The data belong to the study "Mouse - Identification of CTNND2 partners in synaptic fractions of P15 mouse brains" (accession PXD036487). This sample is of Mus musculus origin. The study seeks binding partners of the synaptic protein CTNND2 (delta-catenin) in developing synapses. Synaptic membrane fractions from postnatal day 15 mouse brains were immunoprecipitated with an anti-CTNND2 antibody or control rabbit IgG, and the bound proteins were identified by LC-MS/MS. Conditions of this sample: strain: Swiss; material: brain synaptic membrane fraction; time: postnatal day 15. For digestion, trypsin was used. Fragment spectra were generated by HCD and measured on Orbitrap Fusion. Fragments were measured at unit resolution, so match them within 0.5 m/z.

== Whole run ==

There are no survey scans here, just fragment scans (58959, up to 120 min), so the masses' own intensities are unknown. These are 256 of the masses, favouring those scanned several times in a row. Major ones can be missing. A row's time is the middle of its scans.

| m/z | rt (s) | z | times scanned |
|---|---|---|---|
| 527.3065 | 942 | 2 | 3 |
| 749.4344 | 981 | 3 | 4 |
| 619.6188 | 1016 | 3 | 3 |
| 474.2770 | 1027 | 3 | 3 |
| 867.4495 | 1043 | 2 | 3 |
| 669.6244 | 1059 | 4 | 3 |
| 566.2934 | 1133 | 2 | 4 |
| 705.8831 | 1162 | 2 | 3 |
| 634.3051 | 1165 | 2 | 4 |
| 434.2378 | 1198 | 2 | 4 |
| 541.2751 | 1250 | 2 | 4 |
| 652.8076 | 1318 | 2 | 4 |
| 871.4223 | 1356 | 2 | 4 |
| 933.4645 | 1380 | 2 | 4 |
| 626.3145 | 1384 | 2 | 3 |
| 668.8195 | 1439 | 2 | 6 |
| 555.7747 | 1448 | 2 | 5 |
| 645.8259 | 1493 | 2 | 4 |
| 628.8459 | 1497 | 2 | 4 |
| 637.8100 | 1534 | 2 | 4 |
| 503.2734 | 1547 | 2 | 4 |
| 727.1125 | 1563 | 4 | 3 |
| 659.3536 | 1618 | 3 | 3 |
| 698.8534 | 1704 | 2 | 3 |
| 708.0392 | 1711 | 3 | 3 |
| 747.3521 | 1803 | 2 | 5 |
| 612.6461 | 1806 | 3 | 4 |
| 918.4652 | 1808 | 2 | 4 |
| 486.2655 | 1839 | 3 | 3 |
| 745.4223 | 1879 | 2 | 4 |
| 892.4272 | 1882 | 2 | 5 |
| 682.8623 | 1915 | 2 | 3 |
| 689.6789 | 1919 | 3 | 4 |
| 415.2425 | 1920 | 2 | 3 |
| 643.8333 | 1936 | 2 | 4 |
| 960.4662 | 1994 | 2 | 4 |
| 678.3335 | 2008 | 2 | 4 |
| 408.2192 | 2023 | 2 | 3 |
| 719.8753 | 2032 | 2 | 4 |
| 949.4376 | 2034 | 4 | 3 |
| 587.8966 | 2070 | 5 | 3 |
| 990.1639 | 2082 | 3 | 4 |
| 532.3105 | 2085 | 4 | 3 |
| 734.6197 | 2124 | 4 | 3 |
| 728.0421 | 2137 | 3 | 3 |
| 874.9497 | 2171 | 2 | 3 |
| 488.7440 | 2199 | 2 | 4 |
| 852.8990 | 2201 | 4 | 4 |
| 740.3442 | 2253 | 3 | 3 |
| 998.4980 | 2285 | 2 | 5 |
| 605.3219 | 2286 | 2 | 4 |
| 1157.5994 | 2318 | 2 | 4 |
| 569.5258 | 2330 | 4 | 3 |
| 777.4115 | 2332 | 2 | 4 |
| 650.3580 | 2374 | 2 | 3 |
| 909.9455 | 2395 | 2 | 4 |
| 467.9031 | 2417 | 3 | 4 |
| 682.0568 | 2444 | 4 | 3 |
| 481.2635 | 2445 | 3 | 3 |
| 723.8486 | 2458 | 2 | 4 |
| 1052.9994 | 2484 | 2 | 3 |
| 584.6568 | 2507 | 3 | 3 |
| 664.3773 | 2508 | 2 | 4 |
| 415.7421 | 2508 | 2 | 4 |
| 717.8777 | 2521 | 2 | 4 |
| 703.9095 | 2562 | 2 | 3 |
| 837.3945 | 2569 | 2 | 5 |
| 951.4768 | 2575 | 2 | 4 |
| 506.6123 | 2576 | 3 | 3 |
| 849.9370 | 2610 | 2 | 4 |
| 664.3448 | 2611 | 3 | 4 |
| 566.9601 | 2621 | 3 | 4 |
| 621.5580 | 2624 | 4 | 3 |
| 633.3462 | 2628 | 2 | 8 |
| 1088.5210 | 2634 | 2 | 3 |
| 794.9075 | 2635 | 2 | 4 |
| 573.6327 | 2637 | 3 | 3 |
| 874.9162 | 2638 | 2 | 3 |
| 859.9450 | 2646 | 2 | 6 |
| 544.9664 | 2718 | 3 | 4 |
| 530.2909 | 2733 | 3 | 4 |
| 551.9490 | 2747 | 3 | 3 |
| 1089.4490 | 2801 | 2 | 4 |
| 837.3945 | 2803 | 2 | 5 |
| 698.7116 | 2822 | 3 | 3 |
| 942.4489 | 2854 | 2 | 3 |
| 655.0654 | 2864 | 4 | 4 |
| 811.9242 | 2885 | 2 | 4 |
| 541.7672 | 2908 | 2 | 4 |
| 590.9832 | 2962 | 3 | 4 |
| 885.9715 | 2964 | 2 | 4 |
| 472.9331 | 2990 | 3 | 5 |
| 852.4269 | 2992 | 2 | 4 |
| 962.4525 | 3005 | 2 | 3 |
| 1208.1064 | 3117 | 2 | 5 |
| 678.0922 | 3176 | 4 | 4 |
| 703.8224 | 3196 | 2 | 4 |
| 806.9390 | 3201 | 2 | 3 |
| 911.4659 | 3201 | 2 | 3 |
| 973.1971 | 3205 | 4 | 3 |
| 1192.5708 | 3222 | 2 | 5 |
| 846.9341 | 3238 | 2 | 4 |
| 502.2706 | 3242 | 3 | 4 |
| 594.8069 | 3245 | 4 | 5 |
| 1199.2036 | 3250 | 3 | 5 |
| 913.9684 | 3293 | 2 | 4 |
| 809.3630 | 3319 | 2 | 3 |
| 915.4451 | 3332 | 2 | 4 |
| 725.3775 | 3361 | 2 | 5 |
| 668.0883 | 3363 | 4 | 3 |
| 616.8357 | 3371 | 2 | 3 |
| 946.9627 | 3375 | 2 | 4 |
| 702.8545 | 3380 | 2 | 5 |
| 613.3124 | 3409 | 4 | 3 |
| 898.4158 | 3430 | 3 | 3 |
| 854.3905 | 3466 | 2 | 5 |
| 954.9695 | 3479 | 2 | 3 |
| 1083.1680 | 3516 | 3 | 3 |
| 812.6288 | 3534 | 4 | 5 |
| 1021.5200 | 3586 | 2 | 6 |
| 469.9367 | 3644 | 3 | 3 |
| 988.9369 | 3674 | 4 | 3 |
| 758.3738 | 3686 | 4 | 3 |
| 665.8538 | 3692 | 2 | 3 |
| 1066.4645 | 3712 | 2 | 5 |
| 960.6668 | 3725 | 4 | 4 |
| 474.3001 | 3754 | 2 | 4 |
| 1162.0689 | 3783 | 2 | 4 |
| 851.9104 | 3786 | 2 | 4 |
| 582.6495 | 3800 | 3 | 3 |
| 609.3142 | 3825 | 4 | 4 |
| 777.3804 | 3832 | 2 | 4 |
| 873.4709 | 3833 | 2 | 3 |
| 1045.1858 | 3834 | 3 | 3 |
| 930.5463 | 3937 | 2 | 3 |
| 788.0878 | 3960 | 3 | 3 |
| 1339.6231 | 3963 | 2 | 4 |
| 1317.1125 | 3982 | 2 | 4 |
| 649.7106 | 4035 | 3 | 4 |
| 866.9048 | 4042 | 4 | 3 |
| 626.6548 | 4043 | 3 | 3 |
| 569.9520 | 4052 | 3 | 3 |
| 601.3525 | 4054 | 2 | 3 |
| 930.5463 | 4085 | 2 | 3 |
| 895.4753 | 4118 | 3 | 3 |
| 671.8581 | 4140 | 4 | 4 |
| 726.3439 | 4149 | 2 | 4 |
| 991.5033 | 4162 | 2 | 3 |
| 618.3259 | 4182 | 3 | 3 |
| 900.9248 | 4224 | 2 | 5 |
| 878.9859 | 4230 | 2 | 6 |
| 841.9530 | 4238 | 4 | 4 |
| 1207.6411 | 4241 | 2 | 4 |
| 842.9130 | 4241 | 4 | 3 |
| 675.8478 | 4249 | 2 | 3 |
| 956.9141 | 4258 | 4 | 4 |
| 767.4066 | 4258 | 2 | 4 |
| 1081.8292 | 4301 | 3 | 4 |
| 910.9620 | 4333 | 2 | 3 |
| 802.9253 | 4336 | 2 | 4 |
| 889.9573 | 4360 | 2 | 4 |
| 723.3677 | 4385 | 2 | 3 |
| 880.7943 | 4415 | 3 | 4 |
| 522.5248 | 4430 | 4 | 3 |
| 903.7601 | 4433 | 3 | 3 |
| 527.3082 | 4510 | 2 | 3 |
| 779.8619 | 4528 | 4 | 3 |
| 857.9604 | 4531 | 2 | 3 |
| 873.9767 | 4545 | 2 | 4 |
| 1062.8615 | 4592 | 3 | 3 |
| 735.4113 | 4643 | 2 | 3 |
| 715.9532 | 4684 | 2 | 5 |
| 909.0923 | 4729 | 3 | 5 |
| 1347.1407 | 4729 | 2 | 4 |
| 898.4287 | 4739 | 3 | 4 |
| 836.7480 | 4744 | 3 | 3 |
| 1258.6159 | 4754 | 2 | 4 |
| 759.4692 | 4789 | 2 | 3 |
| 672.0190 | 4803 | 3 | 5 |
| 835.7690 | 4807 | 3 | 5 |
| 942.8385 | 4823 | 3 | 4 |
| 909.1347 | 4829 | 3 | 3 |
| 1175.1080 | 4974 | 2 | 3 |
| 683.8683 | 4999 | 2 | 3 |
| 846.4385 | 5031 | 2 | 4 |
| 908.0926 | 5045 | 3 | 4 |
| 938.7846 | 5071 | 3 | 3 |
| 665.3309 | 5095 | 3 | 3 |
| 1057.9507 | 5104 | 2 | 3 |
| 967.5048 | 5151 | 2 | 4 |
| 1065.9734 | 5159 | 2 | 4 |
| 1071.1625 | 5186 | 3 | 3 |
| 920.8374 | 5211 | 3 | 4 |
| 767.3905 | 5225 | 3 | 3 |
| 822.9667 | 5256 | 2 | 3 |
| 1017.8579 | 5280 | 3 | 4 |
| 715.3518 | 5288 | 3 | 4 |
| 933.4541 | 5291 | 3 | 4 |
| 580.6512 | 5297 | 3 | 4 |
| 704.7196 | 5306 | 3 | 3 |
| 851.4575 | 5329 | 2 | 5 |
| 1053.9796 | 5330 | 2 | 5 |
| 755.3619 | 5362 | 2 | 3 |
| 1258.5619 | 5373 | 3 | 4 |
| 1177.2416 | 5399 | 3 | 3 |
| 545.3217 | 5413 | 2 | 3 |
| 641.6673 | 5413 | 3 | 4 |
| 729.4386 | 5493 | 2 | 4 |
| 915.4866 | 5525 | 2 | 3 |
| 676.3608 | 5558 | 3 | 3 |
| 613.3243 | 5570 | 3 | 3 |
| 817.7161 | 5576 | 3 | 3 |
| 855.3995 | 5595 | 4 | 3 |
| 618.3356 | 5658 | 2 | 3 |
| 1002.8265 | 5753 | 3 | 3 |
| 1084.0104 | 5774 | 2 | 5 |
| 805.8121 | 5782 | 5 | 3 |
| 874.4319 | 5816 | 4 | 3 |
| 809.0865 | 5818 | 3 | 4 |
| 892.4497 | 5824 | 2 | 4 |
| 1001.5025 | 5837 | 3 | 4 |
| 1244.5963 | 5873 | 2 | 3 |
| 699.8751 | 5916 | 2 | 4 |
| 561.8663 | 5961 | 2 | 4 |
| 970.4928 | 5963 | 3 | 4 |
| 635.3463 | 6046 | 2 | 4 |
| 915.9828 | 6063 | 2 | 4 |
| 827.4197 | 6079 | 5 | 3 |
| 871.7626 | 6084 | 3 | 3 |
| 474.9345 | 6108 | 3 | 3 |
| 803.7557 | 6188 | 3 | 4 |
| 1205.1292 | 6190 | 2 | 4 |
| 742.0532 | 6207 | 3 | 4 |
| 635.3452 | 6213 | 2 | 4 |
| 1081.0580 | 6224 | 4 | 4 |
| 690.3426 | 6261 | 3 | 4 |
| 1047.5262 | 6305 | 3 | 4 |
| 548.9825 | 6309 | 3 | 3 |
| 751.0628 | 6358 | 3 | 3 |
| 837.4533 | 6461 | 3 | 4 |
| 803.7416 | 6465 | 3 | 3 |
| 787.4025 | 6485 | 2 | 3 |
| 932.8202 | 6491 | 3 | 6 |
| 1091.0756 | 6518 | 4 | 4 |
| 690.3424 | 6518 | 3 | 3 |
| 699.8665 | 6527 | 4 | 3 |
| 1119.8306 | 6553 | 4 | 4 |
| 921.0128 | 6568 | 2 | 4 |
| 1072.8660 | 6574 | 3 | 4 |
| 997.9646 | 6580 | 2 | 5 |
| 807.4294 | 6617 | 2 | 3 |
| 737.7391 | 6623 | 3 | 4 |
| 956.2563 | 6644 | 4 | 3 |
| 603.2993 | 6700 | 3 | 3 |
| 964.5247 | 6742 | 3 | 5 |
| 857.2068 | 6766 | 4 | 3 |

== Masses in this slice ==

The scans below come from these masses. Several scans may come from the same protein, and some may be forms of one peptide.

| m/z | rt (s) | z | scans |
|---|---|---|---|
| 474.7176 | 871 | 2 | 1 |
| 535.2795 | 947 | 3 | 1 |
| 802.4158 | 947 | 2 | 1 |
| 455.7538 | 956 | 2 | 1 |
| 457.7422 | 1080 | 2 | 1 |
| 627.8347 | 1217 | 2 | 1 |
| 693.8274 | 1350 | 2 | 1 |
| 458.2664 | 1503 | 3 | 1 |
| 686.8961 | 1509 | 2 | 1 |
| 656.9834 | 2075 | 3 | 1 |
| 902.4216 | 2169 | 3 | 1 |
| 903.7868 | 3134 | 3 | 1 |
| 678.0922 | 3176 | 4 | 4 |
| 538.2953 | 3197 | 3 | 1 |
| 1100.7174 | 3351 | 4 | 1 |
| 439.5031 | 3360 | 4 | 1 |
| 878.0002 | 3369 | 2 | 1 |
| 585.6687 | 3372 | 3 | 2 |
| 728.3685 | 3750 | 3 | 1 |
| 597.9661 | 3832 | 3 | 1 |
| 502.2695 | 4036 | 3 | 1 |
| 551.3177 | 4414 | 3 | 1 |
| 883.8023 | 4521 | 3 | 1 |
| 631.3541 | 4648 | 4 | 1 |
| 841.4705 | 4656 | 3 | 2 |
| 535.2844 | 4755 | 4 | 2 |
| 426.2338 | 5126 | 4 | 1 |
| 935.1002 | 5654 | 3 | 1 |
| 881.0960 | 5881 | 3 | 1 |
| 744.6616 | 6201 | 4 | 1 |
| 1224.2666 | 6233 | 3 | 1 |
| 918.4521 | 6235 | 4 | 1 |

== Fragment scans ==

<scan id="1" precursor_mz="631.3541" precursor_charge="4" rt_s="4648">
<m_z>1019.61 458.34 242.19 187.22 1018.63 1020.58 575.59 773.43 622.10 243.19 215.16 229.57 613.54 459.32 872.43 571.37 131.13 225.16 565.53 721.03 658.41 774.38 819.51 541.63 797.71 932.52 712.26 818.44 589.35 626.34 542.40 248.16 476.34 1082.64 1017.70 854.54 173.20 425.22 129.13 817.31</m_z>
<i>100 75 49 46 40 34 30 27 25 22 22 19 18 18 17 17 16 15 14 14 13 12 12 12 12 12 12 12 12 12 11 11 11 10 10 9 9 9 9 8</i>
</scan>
Best hit: TISLGAGDRQVIQTPLVDSLPVSR, 0.90
Fragment matches: 458.34 (y4), 229.57 (y4²⁺), 571.37 (y5), 658.41 (y6), 773.43 (y7), 872.43 (y8), 1082.64 (y10), 215.16 (b2), 721.03 (b14²⁺), 187.22 (a2), 854.54 (b9-NH3 or y8-H2O), 459.32 (y4+i), 774.38 (y7+i)

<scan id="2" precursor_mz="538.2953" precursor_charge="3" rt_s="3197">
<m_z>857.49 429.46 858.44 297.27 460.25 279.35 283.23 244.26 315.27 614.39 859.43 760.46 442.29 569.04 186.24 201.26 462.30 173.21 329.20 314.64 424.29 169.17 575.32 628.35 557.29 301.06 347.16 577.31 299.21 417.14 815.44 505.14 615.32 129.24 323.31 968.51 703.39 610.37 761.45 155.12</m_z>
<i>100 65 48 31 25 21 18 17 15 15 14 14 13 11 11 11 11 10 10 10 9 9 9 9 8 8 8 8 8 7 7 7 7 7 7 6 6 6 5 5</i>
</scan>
Best hit: LSSTAPAQPGQLFAPK, 0.99
Fragment matches: 244.26 (y2), 315.27 (y3), 462.30 (y4), 575.32 (y5), 703.39 (y6), 760.46 (y7), 857.49 (y8), 429.46 (y8²⁺), 577.31 (y11²⁺), 201.26 (b2), 460.25 (b5), 557.29 (b6), 628.35 (b7), 129.24 (y1-H2O), 297.27 (y3-H2O), 968.51 (y9-NH3), 442.29 (b5-H2O), 610.37 (b7-H2O), 173.21 (a2), 279.35 (b6²⁺ or y5-H2O²⁺), 761.45 (y7+i), 858.44 (y8+i)

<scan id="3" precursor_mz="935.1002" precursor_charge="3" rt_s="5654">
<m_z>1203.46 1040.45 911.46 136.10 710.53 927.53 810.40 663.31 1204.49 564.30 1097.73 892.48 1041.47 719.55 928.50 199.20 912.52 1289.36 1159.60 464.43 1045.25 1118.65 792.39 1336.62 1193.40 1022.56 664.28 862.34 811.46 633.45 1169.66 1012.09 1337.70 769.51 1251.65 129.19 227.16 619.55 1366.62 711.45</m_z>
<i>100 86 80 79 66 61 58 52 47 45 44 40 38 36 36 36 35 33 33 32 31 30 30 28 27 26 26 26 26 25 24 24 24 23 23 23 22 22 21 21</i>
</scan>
Best hit: ILDINDHAPEFATYYETFVCENAK, 0.99
Fragment matches: 564.30 (y5), 663.31 (y6), 810.40 (y7), 911.46 (y8), 1040.45 (y9), 1203.46 (y10), 1366.62 (y11), 1289.36 (y22²⁺), 227.16 (b2), 892.48 (b8), 633.45 (b11²⁺), 1336.62 (b12), 719.55 (b13²⁺), 129.19 (y1-H2O), 1022.56 (y9-H2O), 710.53 (b13-H2O²⁺), 199.20 (a2), 136.10 (imm. Y), 664.28 (y6+i), 811.46 (y7+i), 912.52 (y8+i), 1041.47 (y9+i), 1204.49 (y10+i), 1337.70 (b12+i)

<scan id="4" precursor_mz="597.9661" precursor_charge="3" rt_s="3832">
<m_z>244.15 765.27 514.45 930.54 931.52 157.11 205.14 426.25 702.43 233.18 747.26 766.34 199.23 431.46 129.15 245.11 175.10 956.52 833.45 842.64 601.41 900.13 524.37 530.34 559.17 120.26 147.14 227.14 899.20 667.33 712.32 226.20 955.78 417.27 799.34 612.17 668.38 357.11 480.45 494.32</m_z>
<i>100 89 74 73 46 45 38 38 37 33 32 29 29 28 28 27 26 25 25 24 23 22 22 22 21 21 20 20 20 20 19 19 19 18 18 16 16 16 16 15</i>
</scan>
Best hit: RST[Phospho]VPSGPPMTAILER, 0.50 / RS[Phospho]TVPSGPPMTAILER, 0.45
The site of the modification is ambiguous.
Fragment matches (first sequence): 175.10 (y1), 417.27 (y3), 530.34 (y4), 601.41 (y5), 702.43 (y6), 833.45 (y7), 930.54 (y8), 514.45 (y9²⁺), 244.15 (b2), 524.37 (b4), 765.27 (b7), 480.45 (b9²⁺), 157.11 (y1-H2O), 226.20 (b2-H2O), 227.14 (b2-NH3), 426.25 (b4-H3PO4), 667.33 (b7-H3PO4), 747.26 (b7-H2O), 129.15 (a1), 431.46 (b9-H3PO4²⁺ or b8²⁺), 766.34 (b7+i), 931.52 (y8+i)

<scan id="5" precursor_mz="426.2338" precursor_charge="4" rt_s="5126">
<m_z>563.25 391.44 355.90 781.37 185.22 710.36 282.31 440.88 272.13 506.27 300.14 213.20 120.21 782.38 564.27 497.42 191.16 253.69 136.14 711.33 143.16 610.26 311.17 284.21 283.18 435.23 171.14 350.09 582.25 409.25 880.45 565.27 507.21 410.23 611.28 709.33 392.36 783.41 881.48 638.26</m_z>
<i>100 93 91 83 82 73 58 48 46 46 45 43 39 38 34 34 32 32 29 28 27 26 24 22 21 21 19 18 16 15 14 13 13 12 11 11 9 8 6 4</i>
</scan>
Best hit: LADYFVLVAFGPHPR, 0.99
Fragment matches: 272.13 (y2), 409.25 (y3), 506.27 (y4), 253.69 (y4²⁺), 563.25 (y5), 282.31 (y5²⁺), 710.36 (y6), 355.90 (y6²⁺), 781.37 (y7), 391.44 (y7²⁺), 880.45 (y8), 440.88 (y8²⁺), 497.42 (y9²⁺), 185.22 (b2), 300.14 (b3), 610.26 (b5), 709.33 (b6), 638.26 (b12-H2O²⁺), 435.23 (a4), 582.25 (a5), 120.21 (imm. F), 136.14 (imm. Y), 507.21 (y4+i), 564.27 (y5+i), 611.28 (b5+i), 711.33 (y6+i), 782.38 (y7+i), 881.48 (y8+i)

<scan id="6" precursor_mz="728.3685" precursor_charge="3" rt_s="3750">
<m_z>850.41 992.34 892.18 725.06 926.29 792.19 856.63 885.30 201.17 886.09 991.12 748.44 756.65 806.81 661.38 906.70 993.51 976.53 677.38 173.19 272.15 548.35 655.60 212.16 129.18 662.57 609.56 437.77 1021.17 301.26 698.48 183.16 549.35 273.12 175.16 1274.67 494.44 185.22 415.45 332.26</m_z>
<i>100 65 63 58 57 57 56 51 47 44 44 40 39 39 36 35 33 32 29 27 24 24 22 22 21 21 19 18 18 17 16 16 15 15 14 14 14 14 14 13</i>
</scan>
Best hit: AEAEAEATTPIELISRGPDGR, 0.90
Fragment matches: 175.16 (y1), 655.60 (y12²⁺), 756.65 (y14²⁺), 792.19 (y15²⁺), 856.63 (y16²⁺), 892.18 (y17²⁺), 992.34 (y19²⁺), 201.17 (b2), 272.15 (b3), 301.26 (b6²⁺), 976.53 (b19²⁺), 183.16 (b2-H2O), 173.19 (a2)

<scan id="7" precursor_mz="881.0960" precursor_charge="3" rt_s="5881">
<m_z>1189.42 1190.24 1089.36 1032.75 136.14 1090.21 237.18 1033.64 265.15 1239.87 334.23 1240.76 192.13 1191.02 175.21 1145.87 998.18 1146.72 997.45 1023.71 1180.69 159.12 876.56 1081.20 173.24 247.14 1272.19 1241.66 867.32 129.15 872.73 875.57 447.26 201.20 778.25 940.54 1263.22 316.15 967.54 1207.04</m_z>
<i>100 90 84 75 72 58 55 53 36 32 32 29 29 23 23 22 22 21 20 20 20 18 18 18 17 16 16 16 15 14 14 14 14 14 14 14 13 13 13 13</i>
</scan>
Best hit: YTSLLADKVGCNVLD[Dehydrated]TVDM[Oxidation]VDCLR, 0.15 / YTSLLAD[Dehydrated]KVGCNVLDTVDM[Oxidation]VDCLR, 0.10 / YTSLLADKVGCNVLDT[Dehydrated]VDM[Oxidation]VDCLR, 0.05 / something else, 0.70
The site of the modification is ambiguous.
Fragment matches (first sequence): 175.21 (y1), 867.32 (y7), 997.45 (y18²⁺), 1032.75 (y19²⁺), 1089.36 (y20²⁺), 1145.87 (y21²⁺), 1189.42 (y22²⁺), 1239.87 (y23²⁺), 265.15 (b2), 1023.71 (y19-H2O²⁺), 247.14 (b2-H2O), 334.23 (b3-H2O), 237.18 (a2), 136.14 (imm. Y)

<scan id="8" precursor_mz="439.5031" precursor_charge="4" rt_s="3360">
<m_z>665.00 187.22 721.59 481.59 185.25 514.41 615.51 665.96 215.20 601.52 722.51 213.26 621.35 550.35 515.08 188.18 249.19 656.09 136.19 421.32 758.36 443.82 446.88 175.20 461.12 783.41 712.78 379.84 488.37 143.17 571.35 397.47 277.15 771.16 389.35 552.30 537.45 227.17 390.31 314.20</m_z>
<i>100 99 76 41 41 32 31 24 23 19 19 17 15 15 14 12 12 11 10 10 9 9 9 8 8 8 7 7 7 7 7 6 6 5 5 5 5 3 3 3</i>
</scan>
Best hit: TLVLVSRLDHAEVFR, 0.99
Fragment matches: 175.20 (y1), 421.32 (y3), 550.35 (y4), 621.35 (y5), 758.36 (y6), 379.84 (y6²⁺), 615.51 (y10²⁺), 665.00 (y11²⁺), 443.82 (y11³⁺), 721.59 (y12²⁺), 481.59 (y12³⁺), 771.16 (y13²⁺), 514.41 (y13³⁺), 215.20 (b2), 314.20 (b3), 656.09 (y11-H2O²⁺), 187.22 (a2)

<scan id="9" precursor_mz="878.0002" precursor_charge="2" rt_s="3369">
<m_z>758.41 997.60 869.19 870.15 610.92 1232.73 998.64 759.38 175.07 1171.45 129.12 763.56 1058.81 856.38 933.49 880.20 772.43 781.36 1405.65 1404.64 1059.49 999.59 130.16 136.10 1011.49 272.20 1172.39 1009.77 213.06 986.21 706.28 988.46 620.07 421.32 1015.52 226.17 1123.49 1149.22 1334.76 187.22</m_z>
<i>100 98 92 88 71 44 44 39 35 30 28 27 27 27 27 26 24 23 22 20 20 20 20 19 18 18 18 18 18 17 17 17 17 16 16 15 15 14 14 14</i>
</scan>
Same neutral mass as scan 8, at another charge and at about the same time. Recurring here: that scan's y1, y3 and y6.
Best hit: TLVLVSRLDHAEVFR, 0.90
Fragment matches: 175.07 (y1), 421.32 (y3), 758.41 (y6), 997.60 (b9), 1334.76 (b12), 856.38 (y7-NH3), 187.22 (a2), 869.19 (precursor-H2O²⁺), 759.38 (y6+i), 998.64 (b9+i)

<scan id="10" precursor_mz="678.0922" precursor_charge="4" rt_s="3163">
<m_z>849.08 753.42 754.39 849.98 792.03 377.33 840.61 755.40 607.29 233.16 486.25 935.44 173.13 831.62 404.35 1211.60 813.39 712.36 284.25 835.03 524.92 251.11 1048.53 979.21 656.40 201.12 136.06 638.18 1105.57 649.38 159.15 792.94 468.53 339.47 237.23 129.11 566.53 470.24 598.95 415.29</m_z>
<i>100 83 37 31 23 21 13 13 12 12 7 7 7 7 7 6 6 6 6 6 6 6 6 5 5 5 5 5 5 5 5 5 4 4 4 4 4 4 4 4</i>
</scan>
Best hit: HVQELAEQLYKNENPYPAVAMHK, 0.99
Fragment matches: 284.25 (y2), 415.29 (y3), 486.25 (y4), 656.40 (y6), 753.42 (y7), 377.33 (y7²⁺), 831.62 (y14²⁺), 237.23 (b2), 607.29 (b5), 404.35 (b7²⁺), 935.44 (b8), 1048.53 (b9), 524.92 (b9²⁺), 1211.60 (b10), 792.03 (b13²⁺), 849.08 (b14²⁺), 979.21 (b16²⁺), 129.11 (y1-H2O), 840.61 (b14-NH3²⁺), 136.06 (imm. Y), 754.39 (y7+i)

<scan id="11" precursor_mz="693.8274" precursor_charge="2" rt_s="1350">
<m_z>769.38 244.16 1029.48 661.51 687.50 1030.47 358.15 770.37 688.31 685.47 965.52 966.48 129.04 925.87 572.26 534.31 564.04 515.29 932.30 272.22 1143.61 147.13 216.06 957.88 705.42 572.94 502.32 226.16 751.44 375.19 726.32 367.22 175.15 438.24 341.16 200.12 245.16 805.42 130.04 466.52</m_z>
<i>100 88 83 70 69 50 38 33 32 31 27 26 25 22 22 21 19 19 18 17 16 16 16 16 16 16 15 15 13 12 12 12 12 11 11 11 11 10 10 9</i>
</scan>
Best hit: NENPYPAVAM[Oxidation]HK, 0.99
Fragment matches: 147.13 (y1), 502.32 (y4), 769.38 (y7), 1029.48 (y9), 515.29 (y9²⁺), 1143.61 (y10), 572.26 (y10²⁺), 244.16 (b2), 358.15 (b3), 129.04 (y1-H2O), 751.44 (y7-H2O), 226.16 (b2-H2O), 341.16 (b3-NH3), 438.24 (b4-NH3), 216.06 (a2), 770.37 (y7+i), 1030.47 (y9+i)

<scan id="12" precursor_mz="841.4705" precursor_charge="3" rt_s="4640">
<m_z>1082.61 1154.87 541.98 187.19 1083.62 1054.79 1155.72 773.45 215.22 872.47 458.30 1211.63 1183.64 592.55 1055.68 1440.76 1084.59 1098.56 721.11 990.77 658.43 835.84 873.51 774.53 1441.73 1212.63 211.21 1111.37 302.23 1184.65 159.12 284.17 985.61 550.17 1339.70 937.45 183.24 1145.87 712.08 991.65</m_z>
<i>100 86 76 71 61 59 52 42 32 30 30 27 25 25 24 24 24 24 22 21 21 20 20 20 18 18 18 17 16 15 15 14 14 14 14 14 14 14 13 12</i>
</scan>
Same neutral mass as scan 1, at another charge and at about the same time. The peaks in common include that scan's b2, b14²⁺, y4, y6, y7, y8 and y10.
Best hit: TISLGAGDRQVIQTPLVDSLPVSR, 0.99
Fragment matches: 458.30 (y4), 658.43 (y6), 773.45 (y7), 872.47 (y8), 985.61 (y9), 1082.61 (y10), 541.98 (y10²⁺), 1183.64 (y11), 592.55 (y11²⁺), 990.77 (y18²⁺), 1054.79 (y20²⁺), 1111.37 (y21²⁺), 1154.87 (y22²⁺), 215.22 (b2), 302.23 (b3), 1098.56 (b11), 550.17 (b11²⁺), 1211.63 (b12), 1339.70 (b13), 1440.76 (b14), 721.11 (b14²⁺), 1145.87 (y22-H2O²⁺), 284.17 (b3-H2O), 712.08 (b14-H2O²⁺), 187.19 (a2), 835.84 (precursor-H2O³⁺), 774.53 (y7+i), 873.51 (y8+i), 1083.62 (y10+i), 1184.65 (y11+i), 1212.63 (b12+i), 1441.73 (b14+i)

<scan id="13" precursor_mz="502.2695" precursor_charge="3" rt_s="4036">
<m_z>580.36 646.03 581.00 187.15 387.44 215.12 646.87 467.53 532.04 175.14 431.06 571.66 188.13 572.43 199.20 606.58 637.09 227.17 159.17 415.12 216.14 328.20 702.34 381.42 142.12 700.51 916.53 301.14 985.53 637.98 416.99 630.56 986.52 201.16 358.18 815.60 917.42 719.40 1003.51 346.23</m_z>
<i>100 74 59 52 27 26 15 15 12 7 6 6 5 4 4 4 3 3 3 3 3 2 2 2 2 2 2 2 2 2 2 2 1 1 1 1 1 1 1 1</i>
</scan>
Best hit: DVMPETIFQIRR, 0.99
Fragment matches: 175.14 (y1), 532.04 (y8²⁺), 580.36 (y9²⁺), 387.44 (y9³⁺), 646.03 (y10²⁺), 431.06 (y10³⁺), 215.12 (b2), 702.34 (y5-NH3), 916.53 (y7-NH3), 637.09 (y10-H2O²⁺), 187.15 (a2), 467.53 (y7²⁺ or b8²⁺), 917.42 (y7-NH3+i)

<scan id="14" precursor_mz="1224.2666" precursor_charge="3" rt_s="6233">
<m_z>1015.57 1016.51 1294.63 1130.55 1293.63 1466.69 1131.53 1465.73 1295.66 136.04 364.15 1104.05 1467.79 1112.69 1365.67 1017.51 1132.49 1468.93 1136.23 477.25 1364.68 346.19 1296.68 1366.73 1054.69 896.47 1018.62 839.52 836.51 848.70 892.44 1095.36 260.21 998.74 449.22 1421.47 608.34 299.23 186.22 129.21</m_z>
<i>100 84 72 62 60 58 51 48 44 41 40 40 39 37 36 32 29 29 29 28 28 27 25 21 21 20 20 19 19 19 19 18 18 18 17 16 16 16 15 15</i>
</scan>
Best hit: LSYLMEVDEDVKEGSIIGQVTAYDPDAMNNIIK, 0.90
Fragment matches: 260.21 (y2), 1015.57 (y9), 1130.55 (y10), 1293.63 (y11), 1364.68 (y12), 1465.73 (y13), 364.15 (b3), 477.25 (b4), 608.34 (b5), 836.51 (b7), 1294.63 (b11), 848.70 (b15²⁺), 1104.05 (b20²⁺), 129.21 (y1-H2O), 346.19 (b3-H2O), 839.52 (b15-H2O²⁺), 449.22 (a4), 136.04 (imm. Y), 1131.53 (y10+i), 1295.66 (b11+i)

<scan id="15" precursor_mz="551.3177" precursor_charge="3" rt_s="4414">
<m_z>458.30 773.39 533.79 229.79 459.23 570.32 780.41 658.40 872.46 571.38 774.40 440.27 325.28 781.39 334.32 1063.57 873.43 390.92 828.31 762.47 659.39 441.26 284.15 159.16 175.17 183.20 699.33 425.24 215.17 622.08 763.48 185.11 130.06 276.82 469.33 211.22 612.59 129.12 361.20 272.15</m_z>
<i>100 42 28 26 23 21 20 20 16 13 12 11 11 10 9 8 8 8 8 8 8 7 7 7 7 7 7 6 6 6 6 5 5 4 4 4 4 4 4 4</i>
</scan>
Compared with scan 1, the neutral mass is about 870.46 Da lighter. The peaks in common include scan 1's y4, y4²⁺, y5, y6, y7 and y8.
Best hit: QVIQTPLVDSLPVSR, 0.99
Fragment matches: 175.17 (y1), 361.20 (y3), 458.30 (y4), 229.79 (y4²⁺), 571.38 (y5), 658.40 (y6), 773.39 (y7), 872.46 (y8), 469.33 (b4), 570.32 (b5), 334.32 (b6²⁺), 780.41 (b7), 390.92 (b7²⁺), 1063.57 (b10-H2O), 440.27 (b8²⁺ or y4-H2O), 459.23 (y4+i), 659.39 (y6+i), 774.40 (y7+i), 781.39 (b7+i), 873.43 (y8+i)

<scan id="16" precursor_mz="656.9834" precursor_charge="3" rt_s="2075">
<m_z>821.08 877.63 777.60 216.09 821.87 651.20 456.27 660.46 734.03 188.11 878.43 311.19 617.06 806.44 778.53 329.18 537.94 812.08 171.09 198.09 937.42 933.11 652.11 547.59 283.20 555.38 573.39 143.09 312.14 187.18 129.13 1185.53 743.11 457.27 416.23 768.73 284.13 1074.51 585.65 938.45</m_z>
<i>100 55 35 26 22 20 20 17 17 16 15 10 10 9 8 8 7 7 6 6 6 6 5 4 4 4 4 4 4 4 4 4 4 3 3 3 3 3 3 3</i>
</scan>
Best hit: NTLSSFSSAHMGGHVPSPR, 0.99
Fragment matches: 456.27 (y4), 555.38 (y5), 806.44 (y8), 937.42 (y9), 1074.51 (y10), 537.94 (y10²⁺), 617.06 (y12²⁺), 660.46 (y13²⁺), 734.03 (y14²⁺), 777.60 (y15²⁺), 821.08 (y16²⁺), 547.59 (y16³⁺), 877.63 (y17²⁺), 216.09 (b2), 329.18 (b3), 416.23 (b4), 198.09 (b2-H2O), 311.19 (b3-H2O), 188.11 (a2), 651.20 (precursor-H2O³⁺), 457.27 (y4+i), 938.45 (y9+i)

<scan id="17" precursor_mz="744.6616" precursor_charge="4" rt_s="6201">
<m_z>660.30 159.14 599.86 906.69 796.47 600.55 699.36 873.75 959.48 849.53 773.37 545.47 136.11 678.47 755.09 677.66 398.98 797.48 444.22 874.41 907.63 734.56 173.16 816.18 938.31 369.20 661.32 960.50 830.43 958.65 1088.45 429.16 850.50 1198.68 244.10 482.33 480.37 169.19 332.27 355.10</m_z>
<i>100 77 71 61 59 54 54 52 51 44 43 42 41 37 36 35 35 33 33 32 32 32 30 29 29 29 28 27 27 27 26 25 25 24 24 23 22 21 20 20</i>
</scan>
Best hit: VPLPSEILGPVDQYLGVPYAAPPIGEKR, 0.90
Fragment matches: 699.36 (y6), 796.47 (y7), 398.98 (y7²⁺), 1198.68 (y11), 599.86 (y11²⁺), 734.56 (y14²⁺), 816.18 (y15²⁺), 959.48 (y27³⁺), 849.53 (b8), 906.69 (b9), 755.09 (b14²⁺), 169.19 (a2), 938.31 (b18²⁺ or y9), 136.11 (imm. Y), 797.48 (y7+i), 850.50 (b8+i), 907.63 (b9+i)

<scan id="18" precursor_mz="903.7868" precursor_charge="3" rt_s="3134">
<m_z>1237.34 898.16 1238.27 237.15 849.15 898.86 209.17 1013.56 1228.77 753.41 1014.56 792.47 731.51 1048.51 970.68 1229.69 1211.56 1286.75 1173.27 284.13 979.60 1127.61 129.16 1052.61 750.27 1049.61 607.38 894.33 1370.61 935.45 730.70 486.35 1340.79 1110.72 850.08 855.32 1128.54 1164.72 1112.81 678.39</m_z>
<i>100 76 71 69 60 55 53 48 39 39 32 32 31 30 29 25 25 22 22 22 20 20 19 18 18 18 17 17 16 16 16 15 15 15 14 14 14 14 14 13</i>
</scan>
The same neutral mass as scan 10, at another charge and at about the same time. The peaks in common include scan 10's b5, b8, b9, b10, b14²⁺, y2, y4 and y7.
Best hit: HVQELAEQLYKNENPYPAVAMHK, 0.99
Fragment matches: 284.13 (y2), 486.35 (y4), 753.41 (y7), 1013.56 (y9), 1127.61 (y10), 1370.61 (y12), 750.27 (y13²⁺), 1173.27 (y20²⁺), 1237.34 (y21²⁺), 1286.75 (y22²⁺), 237.15 (b2), 607.38 (b5), 678.39 (b6), 935.45 (b8), 1048.51 (b9), 1211.56 (b10), 849.15 (b14²⁺), 1112.81 (b19²⁺), 855.32 (b22³⁺), 129.16 (y1-H2O), 209.17 (a2), 1014.56 (y9+i), 1049.61 (b9+i), 1128.54 (y10+i)

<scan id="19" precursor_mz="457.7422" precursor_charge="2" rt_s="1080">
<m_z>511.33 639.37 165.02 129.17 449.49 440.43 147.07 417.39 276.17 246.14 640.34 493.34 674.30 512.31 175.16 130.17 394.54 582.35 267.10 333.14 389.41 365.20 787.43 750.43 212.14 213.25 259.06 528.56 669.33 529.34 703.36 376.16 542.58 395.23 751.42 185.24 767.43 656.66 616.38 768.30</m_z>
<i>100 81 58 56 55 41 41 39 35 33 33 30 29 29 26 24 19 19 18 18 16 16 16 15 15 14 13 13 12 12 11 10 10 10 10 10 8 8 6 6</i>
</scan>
Best hit: M[Oxidation]QGAPPAVK, 0.99
Fragment matches: 147.07 (y1), 246.14 (y2), 511.33 (y5), 582.35 (y6), 639.37 (y7), 767.43 (y8), 276.17 (b2), 333.14 (b3), 669.33 (b7), 129.17 (y1-H2O), 259.06 (b2-NH3), 376.16 (a4), 750.43 (y8-NH3 or b8-H2O), 512.31 (y5+i), 640.34 (y7+i)

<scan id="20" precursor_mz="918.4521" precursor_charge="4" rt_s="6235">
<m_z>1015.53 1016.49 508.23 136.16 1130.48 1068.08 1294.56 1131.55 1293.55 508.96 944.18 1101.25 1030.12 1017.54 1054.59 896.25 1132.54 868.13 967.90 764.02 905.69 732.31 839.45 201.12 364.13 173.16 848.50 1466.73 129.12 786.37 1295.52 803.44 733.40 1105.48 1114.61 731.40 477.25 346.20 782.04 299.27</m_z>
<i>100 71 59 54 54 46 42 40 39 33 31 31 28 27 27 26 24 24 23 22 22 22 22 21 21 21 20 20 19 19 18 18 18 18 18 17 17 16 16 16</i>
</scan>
The same neutral mass as scan 14, in a different charge state and at about the same time. Shared peaks include that scan's b3, b4, b11, b15²⁺, y9, y10 and y11.
Best hit: LSYLMEVDEDVKEGSIIGQVTAYDPDAMNNIIK, 0.90
Fragment matches: 732.31 (y6), 803.44 (y7), 1015.53 (y9), 508.23 (y9²⁺), 1130.48 (y10), 1293.55 (y11), 201.12 (b2), 364.13 (b3), 477.25 (b4), 1294.56 (b11), 848.50 (b15²⁺), 129.12 (y1-H2O), 786.37 (y7-NH3), 346.20 (b3-H2O), 839.45 (b15-H2O²⁺), 173.16 (a2), 136.16 (imm. Y), 1016.49 (y9+i), 1131.55 (y10+i), 1295.52 (b11+i)

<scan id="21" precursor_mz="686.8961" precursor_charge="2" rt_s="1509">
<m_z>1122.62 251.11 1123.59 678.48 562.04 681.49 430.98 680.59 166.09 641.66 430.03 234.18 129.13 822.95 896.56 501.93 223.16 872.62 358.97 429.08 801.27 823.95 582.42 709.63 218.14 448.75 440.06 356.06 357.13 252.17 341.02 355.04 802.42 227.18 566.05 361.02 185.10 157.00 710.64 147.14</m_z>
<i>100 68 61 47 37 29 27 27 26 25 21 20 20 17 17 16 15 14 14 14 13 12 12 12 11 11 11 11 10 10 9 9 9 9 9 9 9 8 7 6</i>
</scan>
Best hit: IHPEPVIRFHK, 0.90
Fragment matches: 147.14 (y1), 430.98 (y3), 896.56 (y7), 448.75 (y7²⁺), 1122.62 (y9), 562.04 (y9²⁺), 251.11 (b2), 129.13 (y1-H2O), 223.16 (a2), 1123.59 (y9+i)

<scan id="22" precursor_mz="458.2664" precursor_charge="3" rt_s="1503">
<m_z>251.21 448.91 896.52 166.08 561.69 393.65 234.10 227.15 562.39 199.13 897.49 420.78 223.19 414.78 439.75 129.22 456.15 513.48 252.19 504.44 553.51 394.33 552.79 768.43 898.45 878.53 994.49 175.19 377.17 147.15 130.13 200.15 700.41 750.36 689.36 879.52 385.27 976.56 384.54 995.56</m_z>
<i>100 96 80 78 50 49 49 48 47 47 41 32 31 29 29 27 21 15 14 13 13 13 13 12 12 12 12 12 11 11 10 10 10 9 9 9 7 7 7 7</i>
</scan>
Same neutral mass as scan 21, in a different charge state and at about the same time. Shared peaks include scan 21's b2, y1, y7, y7²⁺ and y9²⁺.
Best hit: IHPEPVIRFHK, 0.99
Fragment matches: 147.15 (y1), 700.41 (y5), 896.52 (y7), 448.91 (y7²⁺), 513.48 (y8²⁺), 561.69 (y9²⁺), 420.78 (y10³⁺), 251.21 (b2), 393.65 (b7²⁺), 129.22 (y1-H2O), 504.44 (y8-H2O²⁺), 552.79 (y9-H2O²⁺), 768.43 (b7-H2O), 384.54 (b7-H2O²⁺), 223.19 (a2), 897.49 (y7+i)

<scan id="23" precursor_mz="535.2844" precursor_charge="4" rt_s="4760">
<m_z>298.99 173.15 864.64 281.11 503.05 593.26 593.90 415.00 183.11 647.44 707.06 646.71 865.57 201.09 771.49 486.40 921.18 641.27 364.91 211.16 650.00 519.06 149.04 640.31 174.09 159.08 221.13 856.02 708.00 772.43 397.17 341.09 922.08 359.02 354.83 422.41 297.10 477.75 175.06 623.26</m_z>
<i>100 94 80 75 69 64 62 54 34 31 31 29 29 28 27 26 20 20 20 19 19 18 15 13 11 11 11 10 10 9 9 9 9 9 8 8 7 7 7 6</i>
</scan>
Best hit: TVPLWENIDVQDFIHRR, 0.99
Fragment matches: 364.91 (y5²⁺), 422.41 (y6²⁺), 486.40 (y7²⁺), 593.26 (y9²⁺), 650.00 (y10²⁺), 707.06 (y11²⁺), 771.49 (y12²⁺), 864.64 (y13²⁺), 921.18 (y14²⁺), 646.71 (y15³⁺), 201.09 (b2), 183.11 (b2-H2O), 173.15 (a2), 159.08 (imm. W)

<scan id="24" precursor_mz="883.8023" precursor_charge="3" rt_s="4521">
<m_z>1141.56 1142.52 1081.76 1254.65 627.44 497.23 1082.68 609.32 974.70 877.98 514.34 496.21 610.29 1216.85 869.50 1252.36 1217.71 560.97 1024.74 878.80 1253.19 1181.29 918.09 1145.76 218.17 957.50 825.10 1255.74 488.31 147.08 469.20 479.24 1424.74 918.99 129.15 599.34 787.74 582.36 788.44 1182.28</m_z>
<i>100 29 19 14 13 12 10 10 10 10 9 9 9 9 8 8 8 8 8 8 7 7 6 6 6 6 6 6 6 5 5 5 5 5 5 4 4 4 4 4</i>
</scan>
Best hit: THRPFPRLDEGTIQWIVDQAAAK, 0.90
Fragment matches: 147.08 (y1), 218.17 (y2), 488.31 (y5), 957.50 (y17²⁺), 560.97 (b9²⁺), 825.10 (b14²⁺), 918.09 (b15²⁺), 974.70 (b16²⁺), 1081.76 (b18²⁺), 1145.76 (b19²⁺), 1181.29 (b20²⁺), 1216.85 (b21²⁺), 1252.36 (b22²⁺), 129.15 (y1-H2O), 877.98 (precursor-H2O³⁺)

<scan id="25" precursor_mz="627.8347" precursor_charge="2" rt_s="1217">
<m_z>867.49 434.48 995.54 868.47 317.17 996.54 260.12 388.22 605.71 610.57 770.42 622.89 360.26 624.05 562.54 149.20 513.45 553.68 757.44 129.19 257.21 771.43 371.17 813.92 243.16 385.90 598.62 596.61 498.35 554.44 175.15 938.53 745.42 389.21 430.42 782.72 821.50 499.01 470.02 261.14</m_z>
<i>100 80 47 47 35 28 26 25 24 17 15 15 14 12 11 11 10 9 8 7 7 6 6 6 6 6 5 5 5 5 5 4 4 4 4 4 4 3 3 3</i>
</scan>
Best hit: MQGAPPAVKAER, 0.99
Fragment matches: 175.15 (y1), 770.42 (y7), 385.90 (y7²⁺), 867.49 (y8), 434.48 (y8²⁺), 938.53 (y9), 470.02 (y9²⁺), 995.54 (y10), 498.35 (y10²⁺), 562.54 (y11²⁺), 260.12 (b2), 317.17 (b3), 388.22 (b4), 243.16 (b2-NH3), 371.17 (b4-NH3), 360.26 (a4), 389.21 (b4+i), 771.43 (y7+i), 868.47 (y8+i), 996.54 (y10+i)

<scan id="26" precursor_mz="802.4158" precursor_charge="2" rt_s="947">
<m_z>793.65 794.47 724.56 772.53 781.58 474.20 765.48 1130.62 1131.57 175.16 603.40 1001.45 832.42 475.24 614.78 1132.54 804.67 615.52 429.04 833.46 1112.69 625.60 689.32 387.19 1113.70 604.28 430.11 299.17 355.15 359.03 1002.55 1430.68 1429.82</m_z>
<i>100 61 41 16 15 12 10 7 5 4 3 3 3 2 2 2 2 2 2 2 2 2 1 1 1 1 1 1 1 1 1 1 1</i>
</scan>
Best hit: MRADESHPHRVLR, 0.90
Fragment matches: 175.16 (y1), 387.19 (y3), 1001.45 (y8), 1130.62 (y9), 474.20 (b4), 603.40 (b5), 793.65 (precursor-H2O²⁺), 475.24 (b4+i), 604.28 (b5+i), 1002.55 (y8+i), 1131.57 (y9+i)

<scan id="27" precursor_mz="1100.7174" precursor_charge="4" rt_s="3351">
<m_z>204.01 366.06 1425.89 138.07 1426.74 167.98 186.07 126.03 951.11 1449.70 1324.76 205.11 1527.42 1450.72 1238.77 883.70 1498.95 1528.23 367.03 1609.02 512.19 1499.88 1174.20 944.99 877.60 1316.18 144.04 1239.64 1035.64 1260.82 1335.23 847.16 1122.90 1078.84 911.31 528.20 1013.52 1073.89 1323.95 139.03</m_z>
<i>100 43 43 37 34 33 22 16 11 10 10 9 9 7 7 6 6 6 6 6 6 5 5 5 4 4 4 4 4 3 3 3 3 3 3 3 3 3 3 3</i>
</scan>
Best hit: unassigned

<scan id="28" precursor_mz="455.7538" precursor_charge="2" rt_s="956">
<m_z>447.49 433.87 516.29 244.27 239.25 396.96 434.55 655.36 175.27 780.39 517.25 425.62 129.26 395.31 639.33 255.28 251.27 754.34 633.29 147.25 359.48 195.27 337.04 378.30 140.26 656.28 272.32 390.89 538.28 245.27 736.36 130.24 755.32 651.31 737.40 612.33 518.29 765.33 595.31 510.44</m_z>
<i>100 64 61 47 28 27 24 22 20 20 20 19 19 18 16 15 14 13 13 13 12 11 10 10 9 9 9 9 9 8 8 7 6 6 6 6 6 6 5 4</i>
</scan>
Best hit: THRPFPR, 0.90
Fragment matches: 175.27 (y1), 272.32 (y2), 516.29 (y4), 337.04 (y5²⁺), 239.25 (b2), 395.31 (b3), 639.33 (b5), 736.36 (b6), 255.28 (y2-NH3), 655.36 (y5-NH3), 378.30 (b3-NH3), 517.25 (y4+i), 656.28 (y5-NH3+i)

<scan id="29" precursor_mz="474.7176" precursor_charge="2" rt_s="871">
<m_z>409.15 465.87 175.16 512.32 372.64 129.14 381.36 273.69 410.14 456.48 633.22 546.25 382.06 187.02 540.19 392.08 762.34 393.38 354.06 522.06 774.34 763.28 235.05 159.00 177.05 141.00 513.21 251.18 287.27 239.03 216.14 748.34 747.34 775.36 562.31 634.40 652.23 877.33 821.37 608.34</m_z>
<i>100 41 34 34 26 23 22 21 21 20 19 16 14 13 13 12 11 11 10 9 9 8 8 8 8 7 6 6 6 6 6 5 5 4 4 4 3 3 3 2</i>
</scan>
Best hit: ADESHPHR, 0.99
Fragment matches: 175.16 (y1), 409.15 (y3), 546.25 (y4), 273.69 (y4²⁺), 633.22 (y5), 762.34 (y6), 877.33 (y7), 187.02 (b2), 540.19 (b5), 774.34 (b7), 392.08 (y3-NH3), 372.64 (y6-H2O²⁺), 159.00 (a2), 465.87 (precursor-H2O²⁺), 410.14 (y3+i), 634.40 (y5+i), 775.36 (b7+i)

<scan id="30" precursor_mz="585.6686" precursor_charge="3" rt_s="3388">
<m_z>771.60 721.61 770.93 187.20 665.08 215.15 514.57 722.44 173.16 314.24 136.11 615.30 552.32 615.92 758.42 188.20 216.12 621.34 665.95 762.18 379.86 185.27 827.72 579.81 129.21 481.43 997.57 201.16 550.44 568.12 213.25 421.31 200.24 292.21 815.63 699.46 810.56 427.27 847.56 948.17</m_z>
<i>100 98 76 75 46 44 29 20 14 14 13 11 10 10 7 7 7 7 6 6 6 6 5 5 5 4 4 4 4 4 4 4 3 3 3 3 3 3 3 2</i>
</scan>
Same neutral mass as scan 8, in a different charge state and at about the same time. Shared peaks include that scan's y6, y6²⁺, y10²⁺, y11²⁺, y12²⁺, y12³⁺, y13²⁺ and y13³⁺.
Best hit: TLVLVSRLDHAEVFR, 0.99
Fragment matches: 421.31 (y3), 550.44 (y4), 621.34 (y5), 758.42 (y6), 379.86 (y6²⁺), 615.30 (y10²⁺), 665.08 (y11²⁺), 721.61 (y12²⁺), 481.43 (y12³⁺), 770.93 (y13²⁺), 514.57 (y13³⁺), 827.72 (y14²⁺), 552.32 (y14³⁺), 215.15 (b2), 314.24 (b3), 427.27 (b4), 997.57 (b9), 568.12 (b10²⁺), 187.20 (a2), 579.81 (precursor-H2O³⁺)

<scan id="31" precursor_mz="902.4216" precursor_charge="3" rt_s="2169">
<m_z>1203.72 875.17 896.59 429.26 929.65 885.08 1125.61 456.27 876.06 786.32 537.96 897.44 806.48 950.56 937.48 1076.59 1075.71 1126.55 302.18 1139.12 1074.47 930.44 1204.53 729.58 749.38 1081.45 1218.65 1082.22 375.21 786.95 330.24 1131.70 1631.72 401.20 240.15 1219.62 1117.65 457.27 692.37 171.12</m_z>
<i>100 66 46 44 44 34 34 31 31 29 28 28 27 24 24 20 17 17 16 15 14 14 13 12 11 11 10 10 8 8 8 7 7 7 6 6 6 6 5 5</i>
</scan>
Compared with scan 16, this peptide measures about 736.31 Da heavier. Recurring here: that scan's y4, y8, y9, y10 and y10²⁺.
Best hit: YADSSGRNTLSSFSSAHMGGHVPSPR, 0.90
Fragment matches: 456.27 (y4), 692.37 (y6), 749.38 (y7), 375.21 (y7²⁺), 806.48 (y8), 937.48 (y9), 1074.47 (y10), 537.96 (y10²⁺), 786.32 (y23³⁺), 1631.72 (b16), 885.08 (b17²⁺), 950.56 (b18²⁺), 1075.71 (b21²⁺), 1125.61 (b22²⁺), 171.12 (y3-H2O²⁺), 896.59 (precursor-H2O³⁺), 457.27 (y4+i)

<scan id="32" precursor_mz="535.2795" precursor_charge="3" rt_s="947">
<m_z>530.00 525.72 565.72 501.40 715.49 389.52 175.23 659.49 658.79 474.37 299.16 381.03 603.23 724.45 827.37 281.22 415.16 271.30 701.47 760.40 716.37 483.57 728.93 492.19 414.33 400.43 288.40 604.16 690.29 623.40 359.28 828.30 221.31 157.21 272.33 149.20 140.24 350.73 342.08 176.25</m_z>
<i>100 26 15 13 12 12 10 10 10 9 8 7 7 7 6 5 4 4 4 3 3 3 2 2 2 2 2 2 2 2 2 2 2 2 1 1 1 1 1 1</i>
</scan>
Same neutral mass as scan 26, in a different charge state and at about the same time. Shared peaks include scan 26's b4, b5 and y1.
Best hit: MRADESHPHRVLR, 0.99
Fragment matches: 175.23 (y1), 389.52 (y6²⁺), 501.40 (y8²⁺), 565.72 (y9²⁺), 623.40 (y10²⁺), 359.28 (b3), 474.37 (b4), 603.23 (b5), 690.29 (b6), 827.37 (b7), 414.33 (b7²⁺), 715.49 (b12²⁺), 658.79 (b11²⁺ or y11²⁺), 604.16 (b5+i), 828.30 (b7+i)

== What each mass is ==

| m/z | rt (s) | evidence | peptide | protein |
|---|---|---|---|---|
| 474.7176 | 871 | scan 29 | ADESHPHR | Sbf1 |
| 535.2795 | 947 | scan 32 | MRADESHPHRVLR | Sbf1 |
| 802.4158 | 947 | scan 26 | MRADESHPHRVLR | Sbf1 |
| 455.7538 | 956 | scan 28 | THRPFPR | Sbf1 |
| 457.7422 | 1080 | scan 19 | M[Oxidation]QGAPPAVK | Sbf1 |
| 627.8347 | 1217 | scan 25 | MQGAPPAVKAER | Sbf1 |
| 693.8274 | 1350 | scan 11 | NENPYPAVAM[Oxidation]HK | Sbf1 |
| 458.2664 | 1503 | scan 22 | IHPEPVIRFHK | Sbf1 |
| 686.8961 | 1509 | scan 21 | IHPEPVIRFHK | Sbf1 |
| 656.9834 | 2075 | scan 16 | NTLSSFSSAHMGGHVPSPR | a variant or close relative of Sbf1 |
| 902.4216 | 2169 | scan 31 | YADSSGRNTLSSFSSAHMGGHVPSPR | a variant or close relative of Sbf1 |
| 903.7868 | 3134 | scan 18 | HVQELAEQLYKNENPYPAVAMHK | Sbf1 |
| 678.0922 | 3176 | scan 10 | HVQELAEQLYKNENPYPAVAMHK | Sbf1 |
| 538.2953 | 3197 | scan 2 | LSSTAPAQPGQLFAPK | Sbf1 |
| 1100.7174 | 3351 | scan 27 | unknown | - |
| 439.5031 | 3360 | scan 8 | TLVLVSRLDHAEVFR | Sbf1 |
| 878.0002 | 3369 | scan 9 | TLVLVSRLDHAEVFR | Sbf1 |
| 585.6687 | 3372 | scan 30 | TLVLVSRLDHAEVFR | Sbf1 |
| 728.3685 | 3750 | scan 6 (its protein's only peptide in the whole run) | AEAEAEATTPIELISRGPDGR | Igsf9b (rests on one peptide) |
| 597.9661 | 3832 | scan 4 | RST[Phospho]VPSGPPMTAILER (site uncertain) | Sbf1 |
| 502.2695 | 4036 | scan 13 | DVMPETIFQIRR | Cdh9 |
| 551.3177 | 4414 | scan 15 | QVIQTPLVDSLPVSR | Sbf1 |
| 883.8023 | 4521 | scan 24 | THRPFPRLDEGTIQWIVDQAAAK | Sbf1 |
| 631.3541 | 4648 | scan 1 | TISLGAGDRQVIQTPLVDSLPVSR | Sbf1 |
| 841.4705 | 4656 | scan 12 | TISLGAGDRQVIQTPLVDSLPVSR | Sbf1 |
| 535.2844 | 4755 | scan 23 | TVPLWENIDVQDFIHRR | Cdh9 |
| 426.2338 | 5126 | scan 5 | LADYFVLVAFGPHPR | Sbf1 |
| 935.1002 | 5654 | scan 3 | ILDINDHAPEFATYYETFVCENAK | Cdh9 |
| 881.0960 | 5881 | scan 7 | YTSLLADKVGCNVLD[Dehydrated]TVDM[Oxidation]VDCLR (only a guess) | Nlgn3, if the peptide is right |
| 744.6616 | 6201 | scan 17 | VPLPSEILGPVDQYLGVPYAAPPIGEKR | Nlgn3 |
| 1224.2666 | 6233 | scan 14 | LSYLMEVDEDVKEGSIIGQVTAYDPDAMNNIIK | Cdh9 |
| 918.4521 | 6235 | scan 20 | LSYLMEVDEDVKEGSIIGQVTAYDPDAMNNIIK | Cdh9 |

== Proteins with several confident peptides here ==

- Scans 1, 2, 4, 5, 8, 9, 10, 11, 12, 15, 16, 18, 19, 21, 22, 24, 25, 26, 28, 29, 30, 31 and 32: 17 peptides of Myotubularin-related protein 5 (Sbf1, Q6ZPE2) or of its close relatives.
- Scans 3, 13, 14, 20 and 23: 4 peptides of Cadherin-9 (Cdh9, P70407). These scans cover residues 385-417, 477-500 and 690-718 of its 786 residues.